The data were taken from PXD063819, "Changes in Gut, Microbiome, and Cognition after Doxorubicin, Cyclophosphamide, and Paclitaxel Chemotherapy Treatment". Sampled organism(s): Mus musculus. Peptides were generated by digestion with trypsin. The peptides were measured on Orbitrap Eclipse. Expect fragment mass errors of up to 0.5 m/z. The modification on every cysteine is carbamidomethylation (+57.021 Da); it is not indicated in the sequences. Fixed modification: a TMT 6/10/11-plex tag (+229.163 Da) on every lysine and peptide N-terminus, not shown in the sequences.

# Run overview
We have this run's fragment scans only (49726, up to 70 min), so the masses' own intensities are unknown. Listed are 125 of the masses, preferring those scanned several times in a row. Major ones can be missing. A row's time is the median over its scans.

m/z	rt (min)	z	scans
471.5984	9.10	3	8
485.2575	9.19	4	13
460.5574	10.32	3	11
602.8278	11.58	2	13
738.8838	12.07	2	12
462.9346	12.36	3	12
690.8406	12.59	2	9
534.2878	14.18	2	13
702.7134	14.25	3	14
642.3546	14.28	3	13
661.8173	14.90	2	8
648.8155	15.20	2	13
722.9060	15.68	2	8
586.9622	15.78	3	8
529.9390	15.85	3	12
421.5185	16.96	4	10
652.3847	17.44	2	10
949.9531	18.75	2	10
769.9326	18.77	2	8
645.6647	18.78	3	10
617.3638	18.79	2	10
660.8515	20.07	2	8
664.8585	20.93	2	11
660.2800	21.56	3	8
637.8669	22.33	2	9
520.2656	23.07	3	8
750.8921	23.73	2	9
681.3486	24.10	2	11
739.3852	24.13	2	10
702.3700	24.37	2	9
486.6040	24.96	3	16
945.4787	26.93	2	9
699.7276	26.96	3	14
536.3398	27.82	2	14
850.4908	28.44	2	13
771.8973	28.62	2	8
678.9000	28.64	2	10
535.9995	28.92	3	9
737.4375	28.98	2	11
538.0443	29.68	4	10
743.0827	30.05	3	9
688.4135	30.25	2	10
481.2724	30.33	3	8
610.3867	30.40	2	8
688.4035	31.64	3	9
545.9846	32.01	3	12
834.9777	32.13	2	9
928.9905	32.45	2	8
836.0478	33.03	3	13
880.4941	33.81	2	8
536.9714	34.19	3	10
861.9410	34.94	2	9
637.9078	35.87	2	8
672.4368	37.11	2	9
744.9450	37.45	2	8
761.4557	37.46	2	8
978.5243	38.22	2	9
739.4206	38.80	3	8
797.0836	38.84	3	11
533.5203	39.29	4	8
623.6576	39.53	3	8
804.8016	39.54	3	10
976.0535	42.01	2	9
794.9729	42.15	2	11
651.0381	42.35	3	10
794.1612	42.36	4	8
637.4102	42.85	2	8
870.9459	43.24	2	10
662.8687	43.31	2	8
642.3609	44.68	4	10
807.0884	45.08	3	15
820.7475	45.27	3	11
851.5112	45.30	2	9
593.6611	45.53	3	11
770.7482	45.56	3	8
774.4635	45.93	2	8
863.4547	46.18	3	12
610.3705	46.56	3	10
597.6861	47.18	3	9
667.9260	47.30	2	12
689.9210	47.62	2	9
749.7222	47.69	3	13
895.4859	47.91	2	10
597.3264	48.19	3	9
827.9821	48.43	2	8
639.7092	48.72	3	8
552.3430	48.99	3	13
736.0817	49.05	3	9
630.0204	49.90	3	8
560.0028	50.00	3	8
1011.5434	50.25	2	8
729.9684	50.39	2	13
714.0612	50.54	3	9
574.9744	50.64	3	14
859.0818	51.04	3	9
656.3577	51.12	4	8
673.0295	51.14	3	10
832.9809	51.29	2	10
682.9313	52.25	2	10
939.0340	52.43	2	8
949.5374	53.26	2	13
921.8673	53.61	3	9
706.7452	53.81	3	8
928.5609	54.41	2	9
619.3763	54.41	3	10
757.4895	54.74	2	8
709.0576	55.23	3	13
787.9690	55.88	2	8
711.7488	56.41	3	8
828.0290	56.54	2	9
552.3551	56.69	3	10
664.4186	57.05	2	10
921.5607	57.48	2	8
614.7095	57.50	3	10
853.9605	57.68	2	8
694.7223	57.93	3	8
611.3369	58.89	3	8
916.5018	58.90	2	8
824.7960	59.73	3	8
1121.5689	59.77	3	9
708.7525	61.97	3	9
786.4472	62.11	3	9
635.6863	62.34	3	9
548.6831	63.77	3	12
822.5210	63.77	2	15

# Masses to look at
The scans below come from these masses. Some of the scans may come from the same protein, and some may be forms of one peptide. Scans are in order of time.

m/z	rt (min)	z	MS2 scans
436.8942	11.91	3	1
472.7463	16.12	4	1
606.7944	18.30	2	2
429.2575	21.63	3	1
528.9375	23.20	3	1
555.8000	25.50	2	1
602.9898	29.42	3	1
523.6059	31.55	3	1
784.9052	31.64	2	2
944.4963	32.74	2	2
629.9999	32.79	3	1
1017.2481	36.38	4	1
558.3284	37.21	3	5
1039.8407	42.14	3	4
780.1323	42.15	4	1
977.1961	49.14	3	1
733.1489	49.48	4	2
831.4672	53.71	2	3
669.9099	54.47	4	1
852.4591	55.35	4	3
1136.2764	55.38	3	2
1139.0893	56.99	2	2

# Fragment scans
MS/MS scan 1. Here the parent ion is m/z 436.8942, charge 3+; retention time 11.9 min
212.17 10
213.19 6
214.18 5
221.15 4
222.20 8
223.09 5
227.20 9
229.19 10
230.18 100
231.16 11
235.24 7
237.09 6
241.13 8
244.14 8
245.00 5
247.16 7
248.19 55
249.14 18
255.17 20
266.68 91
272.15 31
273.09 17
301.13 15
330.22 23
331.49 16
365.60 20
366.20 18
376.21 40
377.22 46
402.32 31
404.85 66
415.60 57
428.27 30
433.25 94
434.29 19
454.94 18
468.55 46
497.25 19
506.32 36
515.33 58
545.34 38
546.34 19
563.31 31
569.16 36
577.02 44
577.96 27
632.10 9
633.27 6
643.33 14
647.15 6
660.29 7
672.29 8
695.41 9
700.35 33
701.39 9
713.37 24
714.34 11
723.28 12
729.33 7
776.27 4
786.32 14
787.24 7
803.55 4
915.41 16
Shortlist:
1. FEGCTGRPR (confident, 99%)
From: Cadherin-1 (Cdh1, P09803)
Fragment matches:
ion	m/z
y2	272.15
y3	428.27
y7^2+	402.32
b1	377.22
b2	506.32
b3	563.31
b4	723.28
y2-17	255.17
y6-17	729.33
y7-17	786.32
y8-17	915.41
y7-17 13C	787.24

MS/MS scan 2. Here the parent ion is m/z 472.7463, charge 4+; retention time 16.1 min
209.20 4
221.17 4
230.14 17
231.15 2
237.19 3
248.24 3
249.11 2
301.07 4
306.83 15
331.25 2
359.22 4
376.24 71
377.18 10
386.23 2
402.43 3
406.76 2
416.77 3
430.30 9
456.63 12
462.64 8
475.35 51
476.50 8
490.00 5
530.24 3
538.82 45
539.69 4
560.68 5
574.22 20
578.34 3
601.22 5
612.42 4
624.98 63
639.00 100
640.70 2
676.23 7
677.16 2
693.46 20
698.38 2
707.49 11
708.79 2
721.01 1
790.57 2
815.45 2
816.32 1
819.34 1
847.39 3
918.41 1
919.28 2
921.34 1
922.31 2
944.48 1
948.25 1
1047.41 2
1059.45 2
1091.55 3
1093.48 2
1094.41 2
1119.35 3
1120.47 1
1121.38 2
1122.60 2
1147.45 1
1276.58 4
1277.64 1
Shortlist:
1. AEMDREDAEHVK (confident, 99%)
From: Cadherin-1 (Cdh1, P09803)
Fragment matches:
ion	m/z
y1	376.24
y2	475.35
y3	612.42
y3^2+	306.83
y5^2+	406.76
b1	301.07
b2	430.30
b4	676.23
b5^2+	416.77
b7^2+	538.82
b8	1147.45
b8^2+	574.22
b9	1276.58
b9^2+	639.00
b10^2+	707.49
y1-17	359.22
b5-17	815.45
b7-17	1059.45
b10-18^2+	698.38
y1 13C	377.18
y2 13C	476.50
b4 13C	677.16
b5-17 13C	816.32
b9 13C	1277.64

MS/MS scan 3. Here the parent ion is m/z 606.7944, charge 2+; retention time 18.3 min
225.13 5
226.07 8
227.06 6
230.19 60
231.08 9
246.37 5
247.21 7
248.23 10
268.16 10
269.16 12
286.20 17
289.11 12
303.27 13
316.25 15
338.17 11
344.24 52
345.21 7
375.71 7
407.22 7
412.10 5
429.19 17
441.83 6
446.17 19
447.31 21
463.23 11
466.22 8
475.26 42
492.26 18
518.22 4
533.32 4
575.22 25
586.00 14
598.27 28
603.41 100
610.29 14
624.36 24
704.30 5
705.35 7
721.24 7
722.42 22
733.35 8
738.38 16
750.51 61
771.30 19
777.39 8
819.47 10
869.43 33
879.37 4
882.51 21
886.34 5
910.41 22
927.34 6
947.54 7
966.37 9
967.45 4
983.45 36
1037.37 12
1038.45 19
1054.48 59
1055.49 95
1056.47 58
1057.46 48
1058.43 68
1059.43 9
Shortlist:
1. NMQFCQR (confident, 99%)
From: Cadherin-1 (Cdh1, P09803)
Fragment matches:
ion	m/z
y2	303.27
y3	463.23
y4	610.29
y5	738.38
y6	869.43
b1	344.24
b2	475.26
b3	603.41
b4	750.51
b5	910.41
b6	1038.45
y2-17	286.20
y3-17	446.17
y5-17	721.24
b4-17	733.35
a1	316.25
a2	447.31
a3	575.22
a4	722.42

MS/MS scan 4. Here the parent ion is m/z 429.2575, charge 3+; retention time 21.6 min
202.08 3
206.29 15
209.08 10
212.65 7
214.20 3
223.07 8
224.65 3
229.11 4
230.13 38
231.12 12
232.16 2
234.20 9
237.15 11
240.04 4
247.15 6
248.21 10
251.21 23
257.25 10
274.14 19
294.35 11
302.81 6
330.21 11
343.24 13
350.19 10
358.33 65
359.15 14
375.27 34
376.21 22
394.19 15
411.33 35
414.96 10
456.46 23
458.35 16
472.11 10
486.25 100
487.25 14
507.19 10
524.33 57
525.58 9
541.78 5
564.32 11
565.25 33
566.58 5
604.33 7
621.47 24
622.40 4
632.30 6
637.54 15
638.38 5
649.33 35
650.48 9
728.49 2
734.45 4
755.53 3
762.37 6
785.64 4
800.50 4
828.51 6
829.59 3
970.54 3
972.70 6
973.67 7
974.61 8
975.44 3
Shortlist:
1. QQYILHVR (confident, 99%)
From: Cadherin-1 (Cdh1, P09803)
Fragment matches:
ion	m/z
y2	274.14
y3	411.33
y3^2+	206.29
y4	524.33
y5	637.54
y6	800.50
b1	358.33
b2	486.25
b3	649.33
b4	762.37
y2-17	257.25
y3-17	394.19
b3-17	632.30
a1	330.21
a2	458.35
b1 13C	359.15
b2 13C	487.25
y5 13C	638.38
b3 13C	650.48

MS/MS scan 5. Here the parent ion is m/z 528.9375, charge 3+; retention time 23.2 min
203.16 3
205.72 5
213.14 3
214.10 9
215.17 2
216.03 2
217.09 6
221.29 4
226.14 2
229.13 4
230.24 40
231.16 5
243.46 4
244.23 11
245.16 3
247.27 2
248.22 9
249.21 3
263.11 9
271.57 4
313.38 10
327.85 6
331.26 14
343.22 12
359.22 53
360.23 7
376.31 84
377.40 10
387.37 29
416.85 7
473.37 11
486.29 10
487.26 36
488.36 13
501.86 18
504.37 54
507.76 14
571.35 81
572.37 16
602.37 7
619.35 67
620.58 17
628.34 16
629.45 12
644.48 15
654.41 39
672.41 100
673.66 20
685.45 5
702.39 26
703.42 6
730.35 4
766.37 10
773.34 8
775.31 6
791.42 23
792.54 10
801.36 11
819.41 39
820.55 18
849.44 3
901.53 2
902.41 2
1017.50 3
Shortlist:
1. EPDTFM[Oxidation]DQK (confident, 99%)
From: Cadherin-1 (Cdh1, P09803)
Fragment matches:
ion	m/z
y1	376.31
y2	504.37
y3	619.35
y4	766.37
y6^2+	507.76
b1	359.22
b3	571.35
b4	672.41
b5	819.41
y2-18	486.29
y3-17	602.37
b4-18	654.41
b4-18^2+	327.85
a1	331.26
b1 13C	360.23
y1 13C	377.40
b3 13C	572.37
b5 13C	820.55

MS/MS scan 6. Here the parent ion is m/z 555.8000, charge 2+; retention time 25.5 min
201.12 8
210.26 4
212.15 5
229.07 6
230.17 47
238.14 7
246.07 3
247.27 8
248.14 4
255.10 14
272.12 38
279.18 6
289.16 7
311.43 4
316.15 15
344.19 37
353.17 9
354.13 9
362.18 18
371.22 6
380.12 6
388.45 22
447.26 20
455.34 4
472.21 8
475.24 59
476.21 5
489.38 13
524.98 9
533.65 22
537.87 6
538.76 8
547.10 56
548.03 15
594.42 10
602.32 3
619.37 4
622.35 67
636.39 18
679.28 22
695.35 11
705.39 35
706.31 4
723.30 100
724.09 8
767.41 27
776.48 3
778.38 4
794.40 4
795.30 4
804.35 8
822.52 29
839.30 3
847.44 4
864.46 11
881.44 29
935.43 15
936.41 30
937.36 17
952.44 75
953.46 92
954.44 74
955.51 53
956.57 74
Shortlist:
1. NMFTVNR (confident, 99%)
From: Cadherin-1 (Cdh1, P09803)
Fragment matches:
ion	m/z
y2	289.16
y4	489.38
y5	636.39
y6	767.41
b1	344.19
b2	475.24
b3	622.35
b4	723.30
b5	822.52
b6	936.41
y2-17	272.12
y3-17	371.22
y5-17	619.37
b4-18	705.39
b5-18	804.35
a1	316.15
a2	447.26
a3	594.42
a4	695.35
parent-18^2+	547.10
b2 13C	476.21
b6 13C	937.36

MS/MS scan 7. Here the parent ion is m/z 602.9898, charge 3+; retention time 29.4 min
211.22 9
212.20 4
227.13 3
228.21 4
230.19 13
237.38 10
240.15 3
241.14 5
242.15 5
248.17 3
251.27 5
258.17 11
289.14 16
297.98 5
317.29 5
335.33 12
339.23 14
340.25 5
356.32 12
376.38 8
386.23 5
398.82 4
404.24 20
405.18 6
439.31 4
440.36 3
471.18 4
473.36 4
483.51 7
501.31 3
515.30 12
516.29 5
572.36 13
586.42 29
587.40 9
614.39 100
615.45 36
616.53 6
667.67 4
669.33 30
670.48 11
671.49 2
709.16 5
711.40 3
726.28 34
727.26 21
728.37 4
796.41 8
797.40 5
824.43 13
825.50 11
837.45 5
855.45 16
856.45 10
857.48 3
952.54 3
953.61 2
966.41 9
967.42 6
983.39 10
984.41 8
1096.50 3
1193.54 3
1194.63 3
Shortlist:
1. SSPLPLQEGPGPEGGR (confident, 99%)
From: Coronin-7 (Coro7, Q9D2V7)
Fragment matches:
ion	m/z
y3	289.14
y5	515.30
y5^2+	258.17
y6	572.36
y7	669.33
y7^2+	335.33
y8	726.28
y9	855.45
y10	983.39
y11	1096.50
y12	1193.54
b1	317.29
b2	404.24
b3	501.31
b4	614.39
b5	711.40
b5^2+	356.32
b6	824.43
b7	952.54
y10-17	966.41
b2-18	386.23
a2	376.38
a3	473.36
a4	586.42
b2 13C	405.18
y5 13C	516.29
b4 13C	615.45
y7 13C	670.48
y9 13C	856.45
y10-17 13C	967.42
y10 13C	984.41
y12 13C	1194.63

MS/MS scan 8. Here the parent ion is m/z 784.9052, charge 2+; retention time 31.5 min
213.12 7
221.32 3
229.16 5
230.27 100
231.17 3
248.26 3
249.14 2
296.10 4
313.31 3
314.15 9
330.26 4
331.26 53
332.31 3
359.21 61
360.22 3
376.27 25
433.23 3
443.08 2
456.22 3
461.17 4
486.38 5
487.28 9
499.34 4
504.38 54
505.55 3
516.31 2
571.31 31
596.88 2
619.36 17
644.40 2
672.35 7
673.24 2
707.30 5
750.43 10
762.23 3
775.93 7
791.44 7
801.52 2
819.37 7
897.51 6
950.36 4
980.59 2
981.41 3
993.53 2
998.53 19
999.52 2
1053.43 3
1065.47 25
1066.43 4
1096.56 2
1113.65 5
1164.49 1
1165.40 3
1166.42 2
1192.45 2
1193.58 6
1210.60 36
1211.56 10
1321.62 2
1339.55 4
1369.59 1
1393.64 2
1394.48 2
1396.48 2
Against scan 5, the neutral mass is about 15.99 Da lighter. Recurring here: scan 5's b1, b3, b4, b5, y1, y2 and y3. Shifted by that mass: scan 5's y4 to 750.43.
Shortlist:
1. EPDTFMDQK (confident, 99%)
From: Cadherin-1 (Cdh1, P09803)
Fragment matches:
ion	m/z
y1	376.27
y2	504.38
y3	619.36
y4	750.43
y5	897.51
y6	998.53
y7	1113.65
y8	1210.60
b1	359.21
b2	456.22
b3	571.31
b4	672.35
b5	819.37
b6	950.36
b7	1065.47
y2-18	486.38
y2-17	487.28
y6-18	980.59
y6-17	981.41
y7-17	1096.56
a1	331.26
a5	791.44
parent-18^2+	775.93
b1 13C	360.22
y2 13C	505.55
b4 13C	673.24
y6 13C	999.52
b7 13C	1066.43
y8 13C	1211.56

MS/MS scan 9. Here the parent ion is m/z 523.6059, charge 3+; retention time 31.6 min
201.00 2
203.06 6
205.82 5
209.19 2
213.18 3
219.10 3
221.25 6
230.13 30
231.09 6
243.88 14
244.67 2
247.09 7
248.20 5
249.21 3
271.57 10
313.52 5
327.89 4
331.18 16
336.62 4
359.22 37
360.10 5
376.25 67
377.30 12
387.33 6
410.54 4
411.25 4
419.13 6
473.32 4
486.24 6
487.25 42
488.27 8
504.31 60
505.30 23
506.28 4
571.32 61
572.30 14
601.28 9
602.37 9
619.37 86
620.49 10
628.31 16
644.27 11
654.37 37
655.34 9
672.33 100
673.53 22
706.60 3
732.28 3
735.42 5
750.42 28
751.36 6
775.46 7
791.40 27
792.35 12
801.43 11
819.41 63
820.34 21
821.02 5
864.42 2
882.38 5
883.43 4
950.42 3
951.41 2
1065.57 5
The same neutral mass as scan 8, at another charge and at about the same time. Shared peaks include scan 8's b4, b5, b6, b7, y1, y2, y3 and y4.
Shortlist:
1. EPDTFMDQK (confident, 99%)
From: Cadherin-1 (Cdh1, P09803)
Fragment matches:
ion	m/z
y1	376.25
y2	504.31
y3	619.37
y4	750.42
b1	359.22
b3	571.32
b4	672.33
b4^2+	336.62
b5	819.41
b6	950.42
b7	1065.57
y3-18	601.28
y3-17	602.37
b4-18	654.37
b5-18	801.43
a1	331.18
a5	791.40
b1 13C	360.10
y1 13C	377.30
y2 13C	505.30
b3 13C	572.30
y3 13C	620.49
b4-18 13C	655.34
y4 13C	751.36
b5 13C	820.34
b6 13C	951.41

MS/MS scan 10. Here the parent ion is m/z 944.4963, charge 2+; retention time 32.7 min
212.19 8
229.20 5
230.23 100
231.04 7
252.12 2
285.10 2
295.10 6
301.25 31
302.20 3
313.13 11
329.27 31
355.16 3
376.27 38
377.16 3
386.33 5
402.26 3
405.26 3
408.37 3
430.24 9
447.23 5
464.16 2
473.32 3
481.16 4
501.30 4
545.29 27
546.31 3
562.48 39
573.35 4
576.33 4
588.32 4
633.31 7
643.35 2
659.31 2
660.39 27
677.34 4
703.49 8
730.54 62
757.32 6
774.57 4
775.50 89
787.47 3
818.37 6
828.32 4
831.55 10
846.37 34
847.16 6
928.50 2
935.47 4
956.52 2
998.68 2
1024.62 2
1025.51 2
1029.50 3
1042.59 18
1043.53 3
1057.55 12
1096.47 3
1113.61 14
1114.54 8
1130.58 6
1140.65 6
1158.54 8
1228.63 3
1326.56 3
Shortlist:
1. VTDDDAPNTPAWK (confident, 99%)
From: Cadherin-1 (Cdh1, P09803)
Fragment matches:
ion	m/z
y1	376.27
y2	562.48
y3	633.31
y4	730.54
y5	831.55
y6^2+	473.32
y7	1042.59
y8	1113.61
y9	1228.63
b1	329.27
b2	430.24
b3	545.29
b4	660.39
b5	775.50
b6	846.37
b8	1057.55
b9	1158.54
y6-17	928.50
y7-18	1024.62
y7-17	1025.51
b5-18	757.32
b6-18	828.32
b9-18	1140.65
a1	301.25
a2	402.26
a6	818.37
a8	1029.50
a9	1130.58
parent-18^2+	935.47
y1 13C	377.16
b3 13C	546.31
y7 13C	1043.53
y8 13C	1114.54

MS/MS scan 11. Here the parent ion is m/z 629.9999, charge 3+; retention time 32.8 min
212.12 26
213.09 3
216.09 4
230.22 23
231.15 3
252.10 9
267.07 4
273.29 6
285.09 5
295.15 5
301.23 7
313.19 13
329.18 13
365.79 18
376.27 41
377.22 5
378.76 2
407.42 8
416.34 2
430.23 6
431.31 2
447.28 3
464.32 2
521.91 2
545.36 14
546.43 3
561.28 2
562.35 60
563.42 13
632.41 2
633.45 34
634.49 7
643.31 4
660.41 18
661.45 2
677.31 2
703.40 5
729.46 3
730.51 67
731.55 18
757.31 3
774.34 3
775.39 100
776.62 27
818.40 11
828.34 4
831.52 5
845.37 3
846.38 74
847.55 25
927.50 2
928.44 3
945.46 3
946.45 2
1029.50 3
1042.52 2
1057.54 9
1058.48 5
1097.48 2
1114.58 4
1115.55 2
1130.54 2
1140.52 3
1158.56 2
Same neutral mass as scan 10, in a different charge state and at about the same time. The peaks in common include scan 10's b8, b9, y1, y2, y3, y4, y5 and y7.
Shortlist:
1. VTDDDAPNTPAWK (confident, 99%)
From: Cadherin-1 (Cdh1, P09803)
Fragment matches:
ion	m/z
y1	376.27
y2	562.35
y3	633.45
y4	730.51
y4^2+	365.79
y5	831.52
y5^2+	416.34
y6	945.46
y7	1042.52
b1	329.18
b2	430.23
b3	545.36
b4	660.41
b5	775.39
b6	846.38
b8	1057.54
b9	1158.56
b9-18	1140.52
a1	301.23
a6	818.40
y1 13C	377.22
b2 13C	431.31
b3 13C	546.43
y2 13C	563.42
y3 13C	634.49
b4 13C	661.45
y4 13C	731.55
b6 13C	847.55
y6 13C	946.45
b8 13C	1058.48

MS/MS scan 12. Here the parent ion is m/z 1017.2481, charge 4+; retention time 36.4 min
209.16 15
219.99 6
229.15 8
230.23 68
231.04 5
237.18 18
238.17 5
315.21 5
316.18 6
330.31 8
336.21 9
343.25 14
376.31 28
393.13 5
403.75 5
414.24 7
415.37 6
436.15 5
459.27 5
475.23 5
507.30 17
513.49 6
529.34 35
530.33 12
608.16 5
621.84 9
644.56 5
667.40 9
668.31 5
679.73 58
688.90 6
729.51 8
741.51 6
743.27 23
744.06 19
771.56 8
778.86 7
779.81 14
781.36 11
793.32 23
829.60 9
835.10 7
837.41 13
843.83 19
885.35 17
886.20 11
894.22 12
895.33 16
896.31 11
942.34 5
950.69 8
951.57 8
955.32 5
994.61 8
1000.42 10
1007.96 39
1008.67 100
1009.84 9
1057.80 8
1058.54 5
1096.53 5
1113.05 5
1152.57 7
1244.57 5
Shortlist:
1. LADNQNKDQVTTLDVHVCDCEGTVNNCMK (confident, 99%)
From: Cadherin-1 (Cdh1, P09803)
Fragment matches:
ion	m/z
y1	376.31
y2	507.30
y3	667.40
y4	781.36
y5	895.33
y6	994.61
y8	1152.57
y11^2+	778.86
b1	343.25
b2	414.24
b3	529.34
b6	885.35
b7^2+	621.84
b8^2+	679.73
b12^2+	894.22
b13^2+	950.69
b14^2+	1007.96
b15^2+	1057.80
b18^3+	837.41
a1	315.21
b3 13C	530.33
y3 13C	668.31
b6 13C	886.20
y5 13C	896.31

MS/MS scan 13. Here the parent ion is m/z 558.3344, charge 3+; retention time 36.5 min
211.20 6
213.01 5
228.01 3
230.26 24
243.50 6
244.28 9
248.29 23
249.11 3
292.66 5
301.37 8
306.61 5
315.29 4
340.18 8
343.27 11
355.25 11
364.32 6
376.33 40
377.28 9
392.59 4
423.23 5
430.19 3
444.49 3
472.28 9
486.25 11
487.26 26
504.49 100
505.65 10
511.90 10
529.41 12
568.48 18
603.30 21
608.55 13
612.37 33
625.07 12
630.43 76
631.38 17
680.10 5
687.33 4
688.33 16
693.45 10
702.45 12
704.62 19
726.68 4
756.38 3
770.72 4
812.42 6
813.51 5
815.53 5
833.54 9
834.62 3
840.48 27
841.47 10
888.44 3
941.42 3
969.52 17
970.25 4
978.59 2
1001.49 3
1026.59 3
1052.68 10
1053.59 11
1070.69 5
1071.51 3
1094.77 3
Shortlist:
1. IEGTPLETVQK (confident, 99%)
From: NADH dehydrogenase [ubiquinone] 1 beta subcomplex subunit 3 (Ndufb3, Q9CQZ6)
Fragment matches:
ion	m/z
y1	376.33
y2	504.49
y3	603.30
y4	704.62
y5	833.54
b1	343.27
b2	472.28
b3	529.41
b4	630.43
b5^2+	364.32
b6	840.48
b7	969.52
b8	1070.69
y2-17	487.26
y5-18	815.53
b4-18	612.37
b5-18^2+	355.25
b8-18	1052.68
a1	315.29
a2	444.49
y1 13C	377.28
y2 13C	505.65
b4 13C	631.38
y5 13C	834.62
b6 13C	841.47
b8 13C	1071.51

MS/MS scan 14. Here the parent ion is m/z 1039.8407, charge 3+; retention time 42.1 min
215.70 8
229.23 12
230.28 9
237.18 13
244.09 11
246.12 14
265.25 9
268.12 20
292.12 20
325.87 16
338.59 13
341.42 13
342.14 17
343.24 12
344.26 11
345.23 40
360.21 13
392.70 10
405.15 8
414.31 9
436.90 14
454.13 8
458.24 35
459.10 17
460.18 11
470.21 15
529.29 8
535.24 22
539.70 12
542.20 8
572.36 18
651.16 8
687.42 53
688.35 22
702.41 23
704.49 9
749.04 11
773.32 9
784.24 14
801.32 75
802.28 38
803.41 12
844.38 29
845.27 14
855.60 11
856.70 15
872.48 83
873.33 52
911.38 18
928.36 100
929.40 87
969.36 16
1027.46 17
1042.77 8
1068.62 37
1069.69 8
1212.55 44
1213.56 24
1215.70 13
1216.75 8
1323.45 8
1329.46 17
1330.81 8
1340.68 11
Shortlist:
1. DINDNAPVFNPSTYQGQVPENEVNAR (confident, 99%)
From: Cadherin-1 (Cdh1, P09803)
Fragment matches:
ion	m/z
y2	246.12
y3	360.21
y6	702.41
y8	928.36
y9	1027.46
y11	1212.55
y12	1340.68
y24^2+	1330.81
b1	345.23
b2	458.24
b3	572.36
b4	687.42
b5	801.32
b6	872.48
b7	969.36
b8	1068.62
b9	1215.70
b10	1329.46
y3-18	342.14
y8-17	911.38
y12-17	1323.45
b5-17	784.24
a5	773.32
b4 13C	688.35
b5 13C	802.28
b6 13C	873.33
b8 13C	1069.69
y11 13C	1213.56
b9 13C	1216.75

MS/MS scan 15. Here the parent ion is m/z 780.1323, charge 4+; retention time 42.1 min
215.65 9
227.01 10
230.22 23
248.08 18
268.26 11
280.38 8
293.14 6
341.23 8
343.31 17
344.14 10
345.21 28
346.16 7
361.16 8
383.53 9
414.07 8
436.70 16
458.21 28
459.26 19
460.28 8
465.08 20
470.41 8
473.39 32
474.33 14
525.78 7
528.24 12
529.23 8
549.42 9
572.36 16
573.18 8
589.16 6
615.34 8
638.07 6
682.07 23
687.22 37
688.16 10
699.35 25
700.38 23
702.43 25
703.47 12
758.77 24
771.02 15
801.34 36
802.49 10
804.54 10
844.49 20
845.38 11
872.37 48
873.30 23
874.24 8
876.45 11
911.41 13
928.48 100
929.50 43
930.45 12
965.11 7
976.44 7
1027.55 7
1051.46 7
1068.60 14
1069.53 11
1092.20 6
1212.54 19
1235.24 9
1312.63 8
Same neutral mass as scan 14, in a different charge state and at about the same time. Recurring here: that scan's b4, b5, b6, b8, y6, y8, y9 and y11.
Shortlist:
1. DINDNAPVFNPSTYQGQVPENEVNAR (confident, 99%)
From: Cadherin-1 (Cdh1, P09803)
Fragment matches:
ion	m/z
y4	459.26
y6	702.43
y8	928.48
y9	1027.55
y11	1212.54
b1	345.21
b2	458.21
b3	572.36
b4	687.22
b5	801.34
b6	872.37
b8	1068.60
y8-17	911.41
b8-17	1051.46
b10-17	1312.63
b3 13C	573.18
b4 13C	688.16
y6 13C	703.47
b5 13C	802.49
b6 13C	873.30
y8 13C	929.50
b8 13C	1069.53

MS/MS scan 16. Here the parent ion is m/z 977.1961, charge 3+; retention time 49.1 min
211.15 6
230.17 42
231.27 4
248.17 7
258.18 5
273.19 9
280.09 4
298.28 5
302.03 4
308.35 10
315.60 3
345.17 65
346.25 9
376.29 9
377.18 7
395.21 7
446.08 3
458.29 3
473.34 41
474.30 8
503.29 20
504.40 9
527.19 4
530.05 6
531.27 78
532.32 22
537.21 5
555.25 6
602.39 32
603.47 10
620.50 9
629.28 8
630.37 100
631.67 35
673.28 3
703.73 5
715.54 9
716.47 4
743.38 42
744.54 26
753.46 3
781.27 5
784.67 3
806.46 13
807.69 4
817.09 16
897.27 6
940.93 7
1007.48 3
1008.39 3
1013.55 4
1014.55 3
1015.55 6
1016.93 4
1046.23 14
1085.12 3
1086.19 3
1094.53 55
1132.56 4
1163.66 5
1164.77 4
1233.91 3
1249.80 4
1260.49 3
Shortlist:
1. DWVIPPISCPENEKGEFPK (confident, 99%)
From: Cadherin-1 (Cdh1, P09803)
Fragment matches:
ion	m/z
y1	376.29
y2	473.34
y3	620.50
y5	806.46
y6	1163.66
y10^2+	817.09
y15^2+	1094.53
b1	345.17
b2	531.27
b3	630.37
b4	743.38
y15-18^2+	1085.12
b11-18^2+	753.46
a2	503.29
a3 or y3-18	602.39
y2 13C	474.30
b2 13C	532.32
b4 13C	744.54
y6 13C	1164.77

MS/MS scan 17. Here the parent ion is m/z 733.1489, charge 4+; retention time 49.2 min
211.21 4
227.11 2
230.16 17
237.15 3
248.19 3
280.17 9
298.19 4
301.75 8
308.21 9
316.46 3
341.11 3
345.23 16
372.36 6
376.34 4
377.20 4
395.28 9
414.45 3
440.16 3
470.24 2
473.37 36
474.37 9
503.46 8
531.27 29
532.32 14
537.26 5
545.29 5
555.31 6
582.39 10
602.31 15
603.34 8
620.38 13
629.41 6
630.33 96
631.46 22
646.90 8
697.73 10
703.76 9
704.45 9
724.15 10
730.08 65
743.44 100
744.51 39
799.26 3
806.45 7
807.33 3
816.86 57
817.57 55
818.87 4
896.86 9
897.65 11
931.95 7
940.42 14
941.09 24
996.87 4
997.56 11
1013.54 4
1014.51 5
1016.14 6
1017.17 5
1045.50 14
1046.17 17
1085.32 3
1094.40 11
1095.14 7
Same neutral mass as scan 16, in a different charge state and at about the same time. The peaks in common include scan 16's b3, b4, y1, y2, y3, y5, y10^2+ and y15^2+.
Shortlist:
1. DWVIPPISCPENEKGEFPK (confident, 99%)
From: Cadherin-1 (Cdh1, P09803)
Fragment matches:
ion	m/z
y1	376.34
y2	473.37
y2^2+	237.15
y3	620.38
y5	806.45
y6^2+	582.39
y7^2+	646.90
y10^2+	816.86
y11^2+	896.86
y12^2+	940.42
y14^2+	1045.50
y15^2+	1094.40
y15^3+	730.08
b1	345.23
b2	531.27
b3	630.33
b4	743.44
a3	602.31
y14^3+ or b10^2+	697.73
y2 13C	474.37
b3 13C	631.46
b4 13C	744.51
y5 13C	807.33

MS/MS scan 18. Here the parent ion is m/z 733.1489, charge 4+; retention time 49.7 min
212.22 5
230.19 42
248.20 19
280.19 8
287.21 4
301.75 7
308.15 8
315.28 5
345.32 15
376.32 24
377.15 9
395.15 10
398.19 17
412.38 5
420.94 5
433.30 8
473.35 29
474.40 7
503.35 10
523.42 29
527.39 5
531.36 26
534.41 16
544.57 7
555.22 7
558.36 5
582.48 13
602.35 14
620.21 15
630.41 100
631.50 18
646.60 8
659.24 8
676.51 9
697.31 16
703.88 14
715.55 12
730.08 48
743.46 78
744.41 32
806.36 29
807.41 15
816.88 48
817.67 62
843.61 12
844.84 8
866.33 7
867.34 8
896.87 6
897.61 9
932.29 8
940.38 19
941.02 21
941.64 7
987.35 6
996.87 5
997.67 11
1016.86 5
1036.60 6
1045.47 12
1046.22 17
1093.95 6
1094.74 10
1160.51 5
Same precursor as scan 17 and at about the same time. The peaks in common include that scan's y2, y5, y6^2+, y10^2+, y11^2+, y12^2+, y14^2+ and y15^3+.
Shortlist:
1. DWVIPPISCPENEKGEFPK (confident, 99%)
From: Cadherin-1 (Cdh1, P09803)
Fragment matches:
ion	m/z
y1	376.32
y2	473.35
y5	806.36
y6^2+	582.48
y8^2+	703.88
y10^2+	816.88
y11^2+	896.87
y12^2+	940.38
y14^2+	1045.47
y15^3+	730.08
b1	345.32
b2	531.36
b3	630.41
b4	743.46
y14-18^2+	1036.60
a2	503.35
a3	602.35
y2 13C	474.40
b3 13C	631.50
b4 13C	744.41
y5 13C	807.41

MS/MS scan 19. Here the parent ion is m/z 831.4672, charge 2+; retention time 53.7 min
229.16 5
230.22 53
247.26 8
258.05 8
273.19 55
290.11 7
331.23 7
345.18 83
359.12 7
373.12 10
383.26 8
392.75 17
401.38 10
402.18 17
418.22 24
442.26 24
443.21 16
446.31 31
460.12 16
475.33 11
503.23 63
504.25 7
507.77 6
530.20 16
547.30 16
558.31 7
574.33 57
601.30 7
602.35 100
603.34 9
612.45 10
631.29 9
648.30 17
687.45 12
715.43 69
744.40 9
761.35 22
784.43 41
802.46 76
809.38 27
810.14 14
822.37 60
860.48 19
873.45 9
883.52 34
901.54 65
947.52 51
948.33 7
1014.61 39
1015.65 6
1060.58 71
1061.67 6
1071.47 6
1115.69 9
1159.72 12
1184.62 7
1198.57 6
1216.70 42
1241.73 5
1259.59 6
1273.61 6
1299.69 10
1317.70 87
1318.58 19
Shortlist:
1. DTGVISVLTSGLDR (confident, 99%)
From: Cadherin-1 (Cdh1, P09803)
Fragment matches:
ion	m/z
y2	290.11
y4	460.12
y5	547.30
y6	648.30
y7	761.35
y8	860.48
y9	947.52
y10	1060.58
y11	1159.72
y12	1216.70
y13	1317.70
b1	345.18
b2	446.31
b3	503.23
b4	602.35
b5	715.43
b6	802.46
b7	901.54
b8	1014.61
b9	1115.69
b11	1259.59
y4-18	442.26
y5-17	530.20
y6-17	631.29
y7-17	744.40
y12-18	1198.57
y13-18	1299.69
b6-18	784.43
b7-18	883.52
b10-18	1184.62
b11-18	1241.73
a2	418.22
a3	475.33
a4	574.33
a5	687.45
parent-18^2+	822.37
b3 13C	504.25
b4 13C	603.34
y9 13C	948.33
b8 13C	1015.65
y10 13C	1061.67
y13 13C	1318.58

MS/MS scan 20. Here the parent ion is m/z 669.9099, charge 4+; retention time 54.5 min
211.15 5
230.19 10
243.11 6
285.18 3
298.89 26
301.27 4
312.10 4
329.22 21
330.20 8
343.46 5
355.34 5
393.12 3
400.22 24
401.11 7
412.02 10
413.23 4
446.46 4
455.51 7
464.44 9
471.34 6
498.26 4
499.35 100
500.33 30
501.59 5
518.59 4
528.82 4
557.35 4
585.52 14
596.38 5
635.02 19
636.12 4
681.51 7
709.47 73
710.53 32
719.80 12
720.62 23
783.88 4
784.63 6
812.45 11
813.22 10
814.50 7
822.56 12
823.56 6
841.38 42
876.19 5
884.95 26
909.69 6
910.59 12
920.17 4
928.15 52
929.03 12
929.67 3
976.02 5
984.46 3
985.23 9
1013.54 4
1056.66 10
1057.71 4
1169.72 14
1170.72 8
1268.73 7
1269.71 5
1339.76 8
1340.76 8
Shortlist:
1. VAVPLLSSGGQVAVLELQKPGR (confident, 99%)
From: Coronin-7 (Coro7, Q9D2V7)
Fragment matches:
ion	m/z
y5	814.50
y6^2+	464.44
y7	1056.66
y7^2+	528.82
y8	1169.72
y8^2+	585.52
y9	1268.73
y9^2+	635.02
y10	1339.76
y11^2+	719.80
y13^2+	812.45
y14^2+	841.38
y15^2+	884.95
y16^2+	928.15
b2	400.22
b3	499.35
b4	596.38
b4^2+	298.89
b5	709.47
b6	822.56
b6^2+	412.02
b7	909.69
y3-17	312.10
y6-17	910.59
a1	301.27
a3	471.34
a5	681.51
y3 or b1	329.22
b2 13C	401.11
b3 13C	500.33
b5 13C	710.53
b6 13C	823.56
y7 13C	1057.71
y8 13C	1170.72
y9 13C	1269.71

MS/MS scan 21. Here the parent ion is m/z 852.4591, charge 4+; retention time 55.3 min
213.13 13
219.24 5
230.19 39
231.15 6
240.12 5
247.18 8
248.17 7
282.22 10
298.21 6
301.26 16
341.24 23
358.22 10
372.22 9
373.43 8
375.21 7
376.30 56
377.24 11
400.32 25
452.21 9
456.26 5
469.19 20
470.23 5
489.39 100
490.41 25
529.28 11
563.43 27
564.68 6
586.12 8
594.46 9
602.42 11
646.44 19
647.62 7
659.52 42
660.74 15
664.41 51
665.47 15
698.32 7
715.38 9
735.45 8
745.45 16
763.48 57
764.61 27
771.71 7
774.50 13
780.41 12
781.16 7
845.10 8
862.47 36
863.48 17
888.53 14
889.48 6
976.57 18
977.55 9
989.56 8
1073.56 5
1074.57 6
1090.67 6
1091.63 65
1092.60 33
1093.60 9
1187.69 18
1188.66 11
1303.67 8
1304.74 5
Shortlist:
1. AVYTVVNDPDQQFVVVTDPTTNDGILK (confident, 99%)
From: Cadherin-1 (Cdh1, P09803)
Fragment matches:
ion	m/z
y1	376.30
y2	489.39
y3	602.42
y4	659.52
y5	774.50
y6	888.53
y7	989.56
y8	1090.67
y9	1187.69
y9^2+	594.46
b1	301.26
b2	400.32
b3	563.43
b3^2+	282.22
b4	664.41
b5	763.48
b6	862.47
b7	976.57
b8	1091.63
b10	1303.67
b12^2+	780.41
y1-18	358.22
b4-18	646.44
b5-18	745.45
b8-17	1074.57
b13-18^2+	845.10
a2	372.22
a5	735.45
y1 13C	377.24
y2 13C	490.41
b4-18 13C	647.62
b4 13C	665.47
b5 13C	764.61
b6 13C	863.48
y6 13C	889.48
b7 13C	977.55
b8 13C	1092.60
b10 13C	1304.74

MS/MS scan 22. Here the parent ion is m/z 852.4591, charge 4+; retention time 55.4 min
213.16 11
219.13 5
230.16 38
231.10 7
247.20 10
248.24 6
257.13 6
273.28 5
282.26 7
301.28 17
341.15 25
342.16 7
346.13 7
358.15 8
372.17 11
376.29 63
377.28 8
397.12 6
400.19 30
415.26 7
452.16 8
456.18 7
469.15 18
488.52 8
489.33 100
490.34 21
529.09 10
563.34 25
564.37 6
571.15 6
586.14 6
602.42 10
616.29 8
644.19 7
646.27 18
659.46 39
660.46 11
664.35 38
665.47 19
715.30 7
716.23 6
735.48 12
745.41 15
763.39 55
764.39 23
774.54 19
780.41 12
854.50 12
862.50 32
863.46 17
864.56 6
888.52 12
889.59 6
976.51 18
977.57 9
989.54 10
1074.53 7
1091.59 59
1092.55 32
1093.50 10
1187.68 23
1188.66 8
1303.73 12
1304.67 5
Same precursor as scan 21 and at about the same time. Shared peaks include that scan's y1, y2, y3, y4, y5, y6, y7 and y9.
Shortlist:
1. AVYTVVNDPDQQFVVVTDPTTNDGILK (confident, 99%)
From: Cadherin-1 (Cdh1, P09803)
Fragment matches:
ion	m/z
y1	376.29
y2	489.33
y3	602.42
y4	659.46
y5	774.54
y6	888.52
y7	989.54
y9	1187.68
b1	301.28
b2	400.19
b3	563.34
b3^2+	282.26
b4	664.35
b5	763.39
b6	862.50
b7	976.51
b8	1091.59
b9	1188.66
b10	1303.73
b12^2+	780.41
b4-18	646.27
b5-18	745.41
b8-17	1074.53
a1	273.28
a5	735.48
y1 13C	377.28
y2 13C	490.34
b3 13C	564.37
y4 13C	660.46
b4 13C	665.47
b5 13C	764.39
b6 13C	863.46
y6 13C	889.59
b7 13C	977.57
b8 13C	1092.55
b10 13C	1304.67

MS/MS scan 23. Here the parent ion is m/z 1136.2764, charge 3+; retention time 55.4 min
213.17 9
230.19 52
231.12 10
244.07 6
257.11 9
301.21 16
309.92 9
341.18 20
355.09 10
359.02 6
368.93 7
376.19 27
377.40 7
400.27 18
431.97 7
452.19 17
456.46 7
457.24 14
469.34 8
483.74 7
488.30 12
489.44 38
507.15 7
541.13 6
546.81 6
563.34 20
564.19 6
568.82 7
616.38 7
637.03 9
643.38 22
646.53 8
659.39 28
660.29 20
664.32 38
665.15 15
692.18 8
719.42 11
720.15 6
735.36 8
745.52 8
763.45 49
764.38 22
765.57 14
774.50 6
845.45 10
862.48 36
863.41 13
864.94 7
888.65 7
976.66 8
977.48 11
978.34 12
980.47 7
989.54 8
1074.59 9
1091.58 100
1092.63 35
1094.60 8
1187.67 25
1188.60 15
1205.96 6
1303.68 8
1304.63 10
Same neutral mass as scan 21, at another charge and at about the same time. Shared peaks include scan 21's b10, y1, y2, y4, y5, y6, y7 and y9.
Shortlist:
1. AVYTVVNDPDQQFVVVTDPTTNDGILK (confident, 99%)
From: Cadherin-1 (Cdh1, P09803)
Fragment matches:
ion	m/z
y1	376.19
y2	489.44
y4	659.39
y5	774.50
y6	888.65
y7	989.54
y9	1187.67
b1	301.21
b2	400.27
b3	563.34
b4	664.32
b5	763.45
b6	862.48
b7	976.66
b8	1091.58
b10	1303.68
b5-18	745.52
b8-17	1074.59
b3 13C	564.19
b4 13C	665.15
b5 13C	764.38
b6 13C	863.41
b8 13C	1092.63

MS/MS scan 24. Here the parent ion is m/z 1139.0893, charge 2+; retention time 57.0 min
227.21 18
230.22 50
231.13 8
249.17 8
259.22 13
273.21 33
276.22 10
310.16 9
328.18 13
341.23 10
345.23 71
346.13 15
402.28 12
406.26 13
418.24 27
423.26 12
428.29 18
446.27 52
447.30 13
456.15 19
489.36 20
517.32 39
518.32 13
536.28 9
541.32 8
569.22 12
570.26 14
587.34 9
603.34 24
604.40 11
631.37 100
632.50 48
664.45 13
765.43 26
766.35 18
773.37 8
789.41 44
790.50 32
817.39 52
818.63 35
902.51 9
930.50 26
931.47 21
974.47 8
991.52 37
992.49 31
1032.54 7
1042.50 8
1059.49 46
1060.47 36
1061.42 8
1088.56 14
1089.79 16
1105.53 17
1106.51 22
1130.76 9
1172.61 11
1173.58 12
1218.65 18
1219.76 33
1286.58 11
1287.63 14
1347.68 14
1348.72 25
Shortlist:
1. DTANWLEINPETGAIFTR (confident, 99%)
From: Cadherin-1 (Cdh1, P09803)
Fragment matches:
ion	m/z
y2	276.22
y3	423.26
y4	536.28
y6	664.45
y7	765.43
y9	991.52
y10	1105.53
y11	1218.65
y12	1347.68
b1	345.23
b2	446.27
b3	517.32
b4	631.37
b5	817.39
b6	930.50
b7	1059.49
b8	1172.61
b9	1286.58
y3-17	406.26
y9-17	974.47
y10-17	1088.56
b2-18	428.29
b7-17	1042.50
a2	418.24
a3	489.36
a4	603.34
a5	789.41
a6	902.51
b2 13C	447.30
b4 13C	632.50
b7 13C	1060.47

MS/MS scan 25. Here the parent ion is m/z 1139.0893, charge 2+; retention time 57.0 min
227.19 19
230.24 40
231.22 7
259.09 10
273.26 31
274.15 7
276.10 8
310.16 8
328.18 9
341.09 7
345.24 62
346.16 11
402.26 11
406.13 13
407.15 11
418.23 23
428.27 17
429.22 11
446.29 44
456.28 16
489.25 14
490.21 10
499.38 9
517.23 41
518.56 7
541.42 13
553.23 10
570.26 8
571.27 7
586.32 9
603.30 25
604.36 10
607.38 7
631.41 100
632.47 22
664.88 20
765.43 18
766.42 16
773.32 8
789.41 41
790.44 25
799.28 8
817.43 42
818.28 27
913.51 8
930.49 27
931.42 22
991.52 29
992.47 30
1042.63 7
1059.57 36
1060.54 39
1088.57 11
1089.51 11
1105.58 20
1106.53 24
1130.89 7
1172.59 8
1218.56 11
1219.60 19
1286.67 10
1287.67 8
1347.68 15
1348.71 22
The same precursor as scan 24 and at about the same time. Recurring here: that scan's b8, b9, y2, y7, y9, y10, y11 and y12.
Shortlist:
1. DTANWLEINPETGAIFTR (confident, 99%)
From: Cadherin-1 (Cdh1, P09803)
Fragment matches:
ion	m/z
y2	276.10
y5	607.38
y7	765.43
y9	991.52
y10	1105.58
y10^2+	553.23
y11	1218.56
y12	1347.68
b1	345.24
b2	446.29
b3	517.23
b4	631.41
b5	817.43
b6	930.49
b7	1059.57
b8	1172.59
b9	1286.67
y10-17	1088.57
b2-18	428.27
b3-18	499.38
b6-17	913.51
b7-17	1042.63
a2	418.23
a3	489.25
a4	603.30
a5	789.41
parent-17^2+	1130.89
b4 13C	632.47
b5 13C	818.28
b9 13C	1287.67

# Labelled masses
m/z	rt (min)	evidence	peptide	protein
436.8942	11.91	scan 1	FEGCTGRPR	Cdh1
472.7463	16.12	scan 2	AEMDREDAEHVK	Cdh1
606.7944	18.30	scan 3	NMQFCQR	Cdh1
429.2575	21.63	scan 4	QQYILHVR	Cdh1
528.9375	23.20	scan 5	EPDTFM[Oxidation]DQK	Cdh1
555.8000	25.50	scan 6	NMFTVNR	Cdh1
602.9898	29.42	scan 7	SSPLPLQEGPGPEGGR	Coro7
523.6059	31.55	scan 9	EPDTFMDQK	Cdh1
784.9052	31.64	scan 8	EPDTFMDQK	Cdh1
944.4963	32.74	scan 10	VTDDDAPNTPAWK	Cdh1
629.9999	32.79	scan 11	VTDDDAPNTPAWK	Cdh1
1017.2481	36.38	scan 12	LADNQNKDQVTTLDVHVCDCEGTVNNCMK	Cdh1
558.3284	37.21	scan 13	IEGTPLETVQK	Ndufb3
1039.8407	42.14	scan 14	DINDNAPVFNPSTYQGQVPENEVNAR	Cdh1
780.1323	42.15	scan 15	DINDNAPVFNPSTYQGQVPENEVNAR	Cdh1
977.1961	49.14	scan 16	DWVIPPISCPENEKGEFPK	Cdh1
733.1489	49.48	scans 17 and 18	DWVIPPISCPENEKGEFPK	Cdh1
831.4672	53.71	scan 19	DTGVISVLTSGLDR	Cdh1
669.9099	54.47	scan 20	VAVPLLSSGGQVAVLELQKPGR	Coro7
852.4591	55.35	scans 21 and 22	AVYTVVNDPDQQFVVVTDPTTNDGILK	Cdh1
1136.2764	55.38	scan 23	AVYTVVNDPDQQFVVVTDPTTNDGILK	Cdh1
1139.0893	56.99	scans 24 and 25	DTANWLEINPETGAIFTR	Cdh1

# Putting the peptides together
- Scans 1, 2, 3, 4, 5, 6, 8, 9, 10, 11, 12, 14, 15, 16, 17, 18, 19, 21, 22, 23, 24 and 25: 13 peptides of Cadherin-1 (Cdh1, P09803). These scans cover residues 59-67, 157-175, 317-337, 369-394, 400-439, 450-457, 514-522, 530-559, 601-607 and 671-699 of its 884 residues.
- Scans 7 and 20: 2 peptides of Coronin-7 (Coro7, Q9D2V7). These scans cover residues 508-529 and 665-680 of its 922 residues.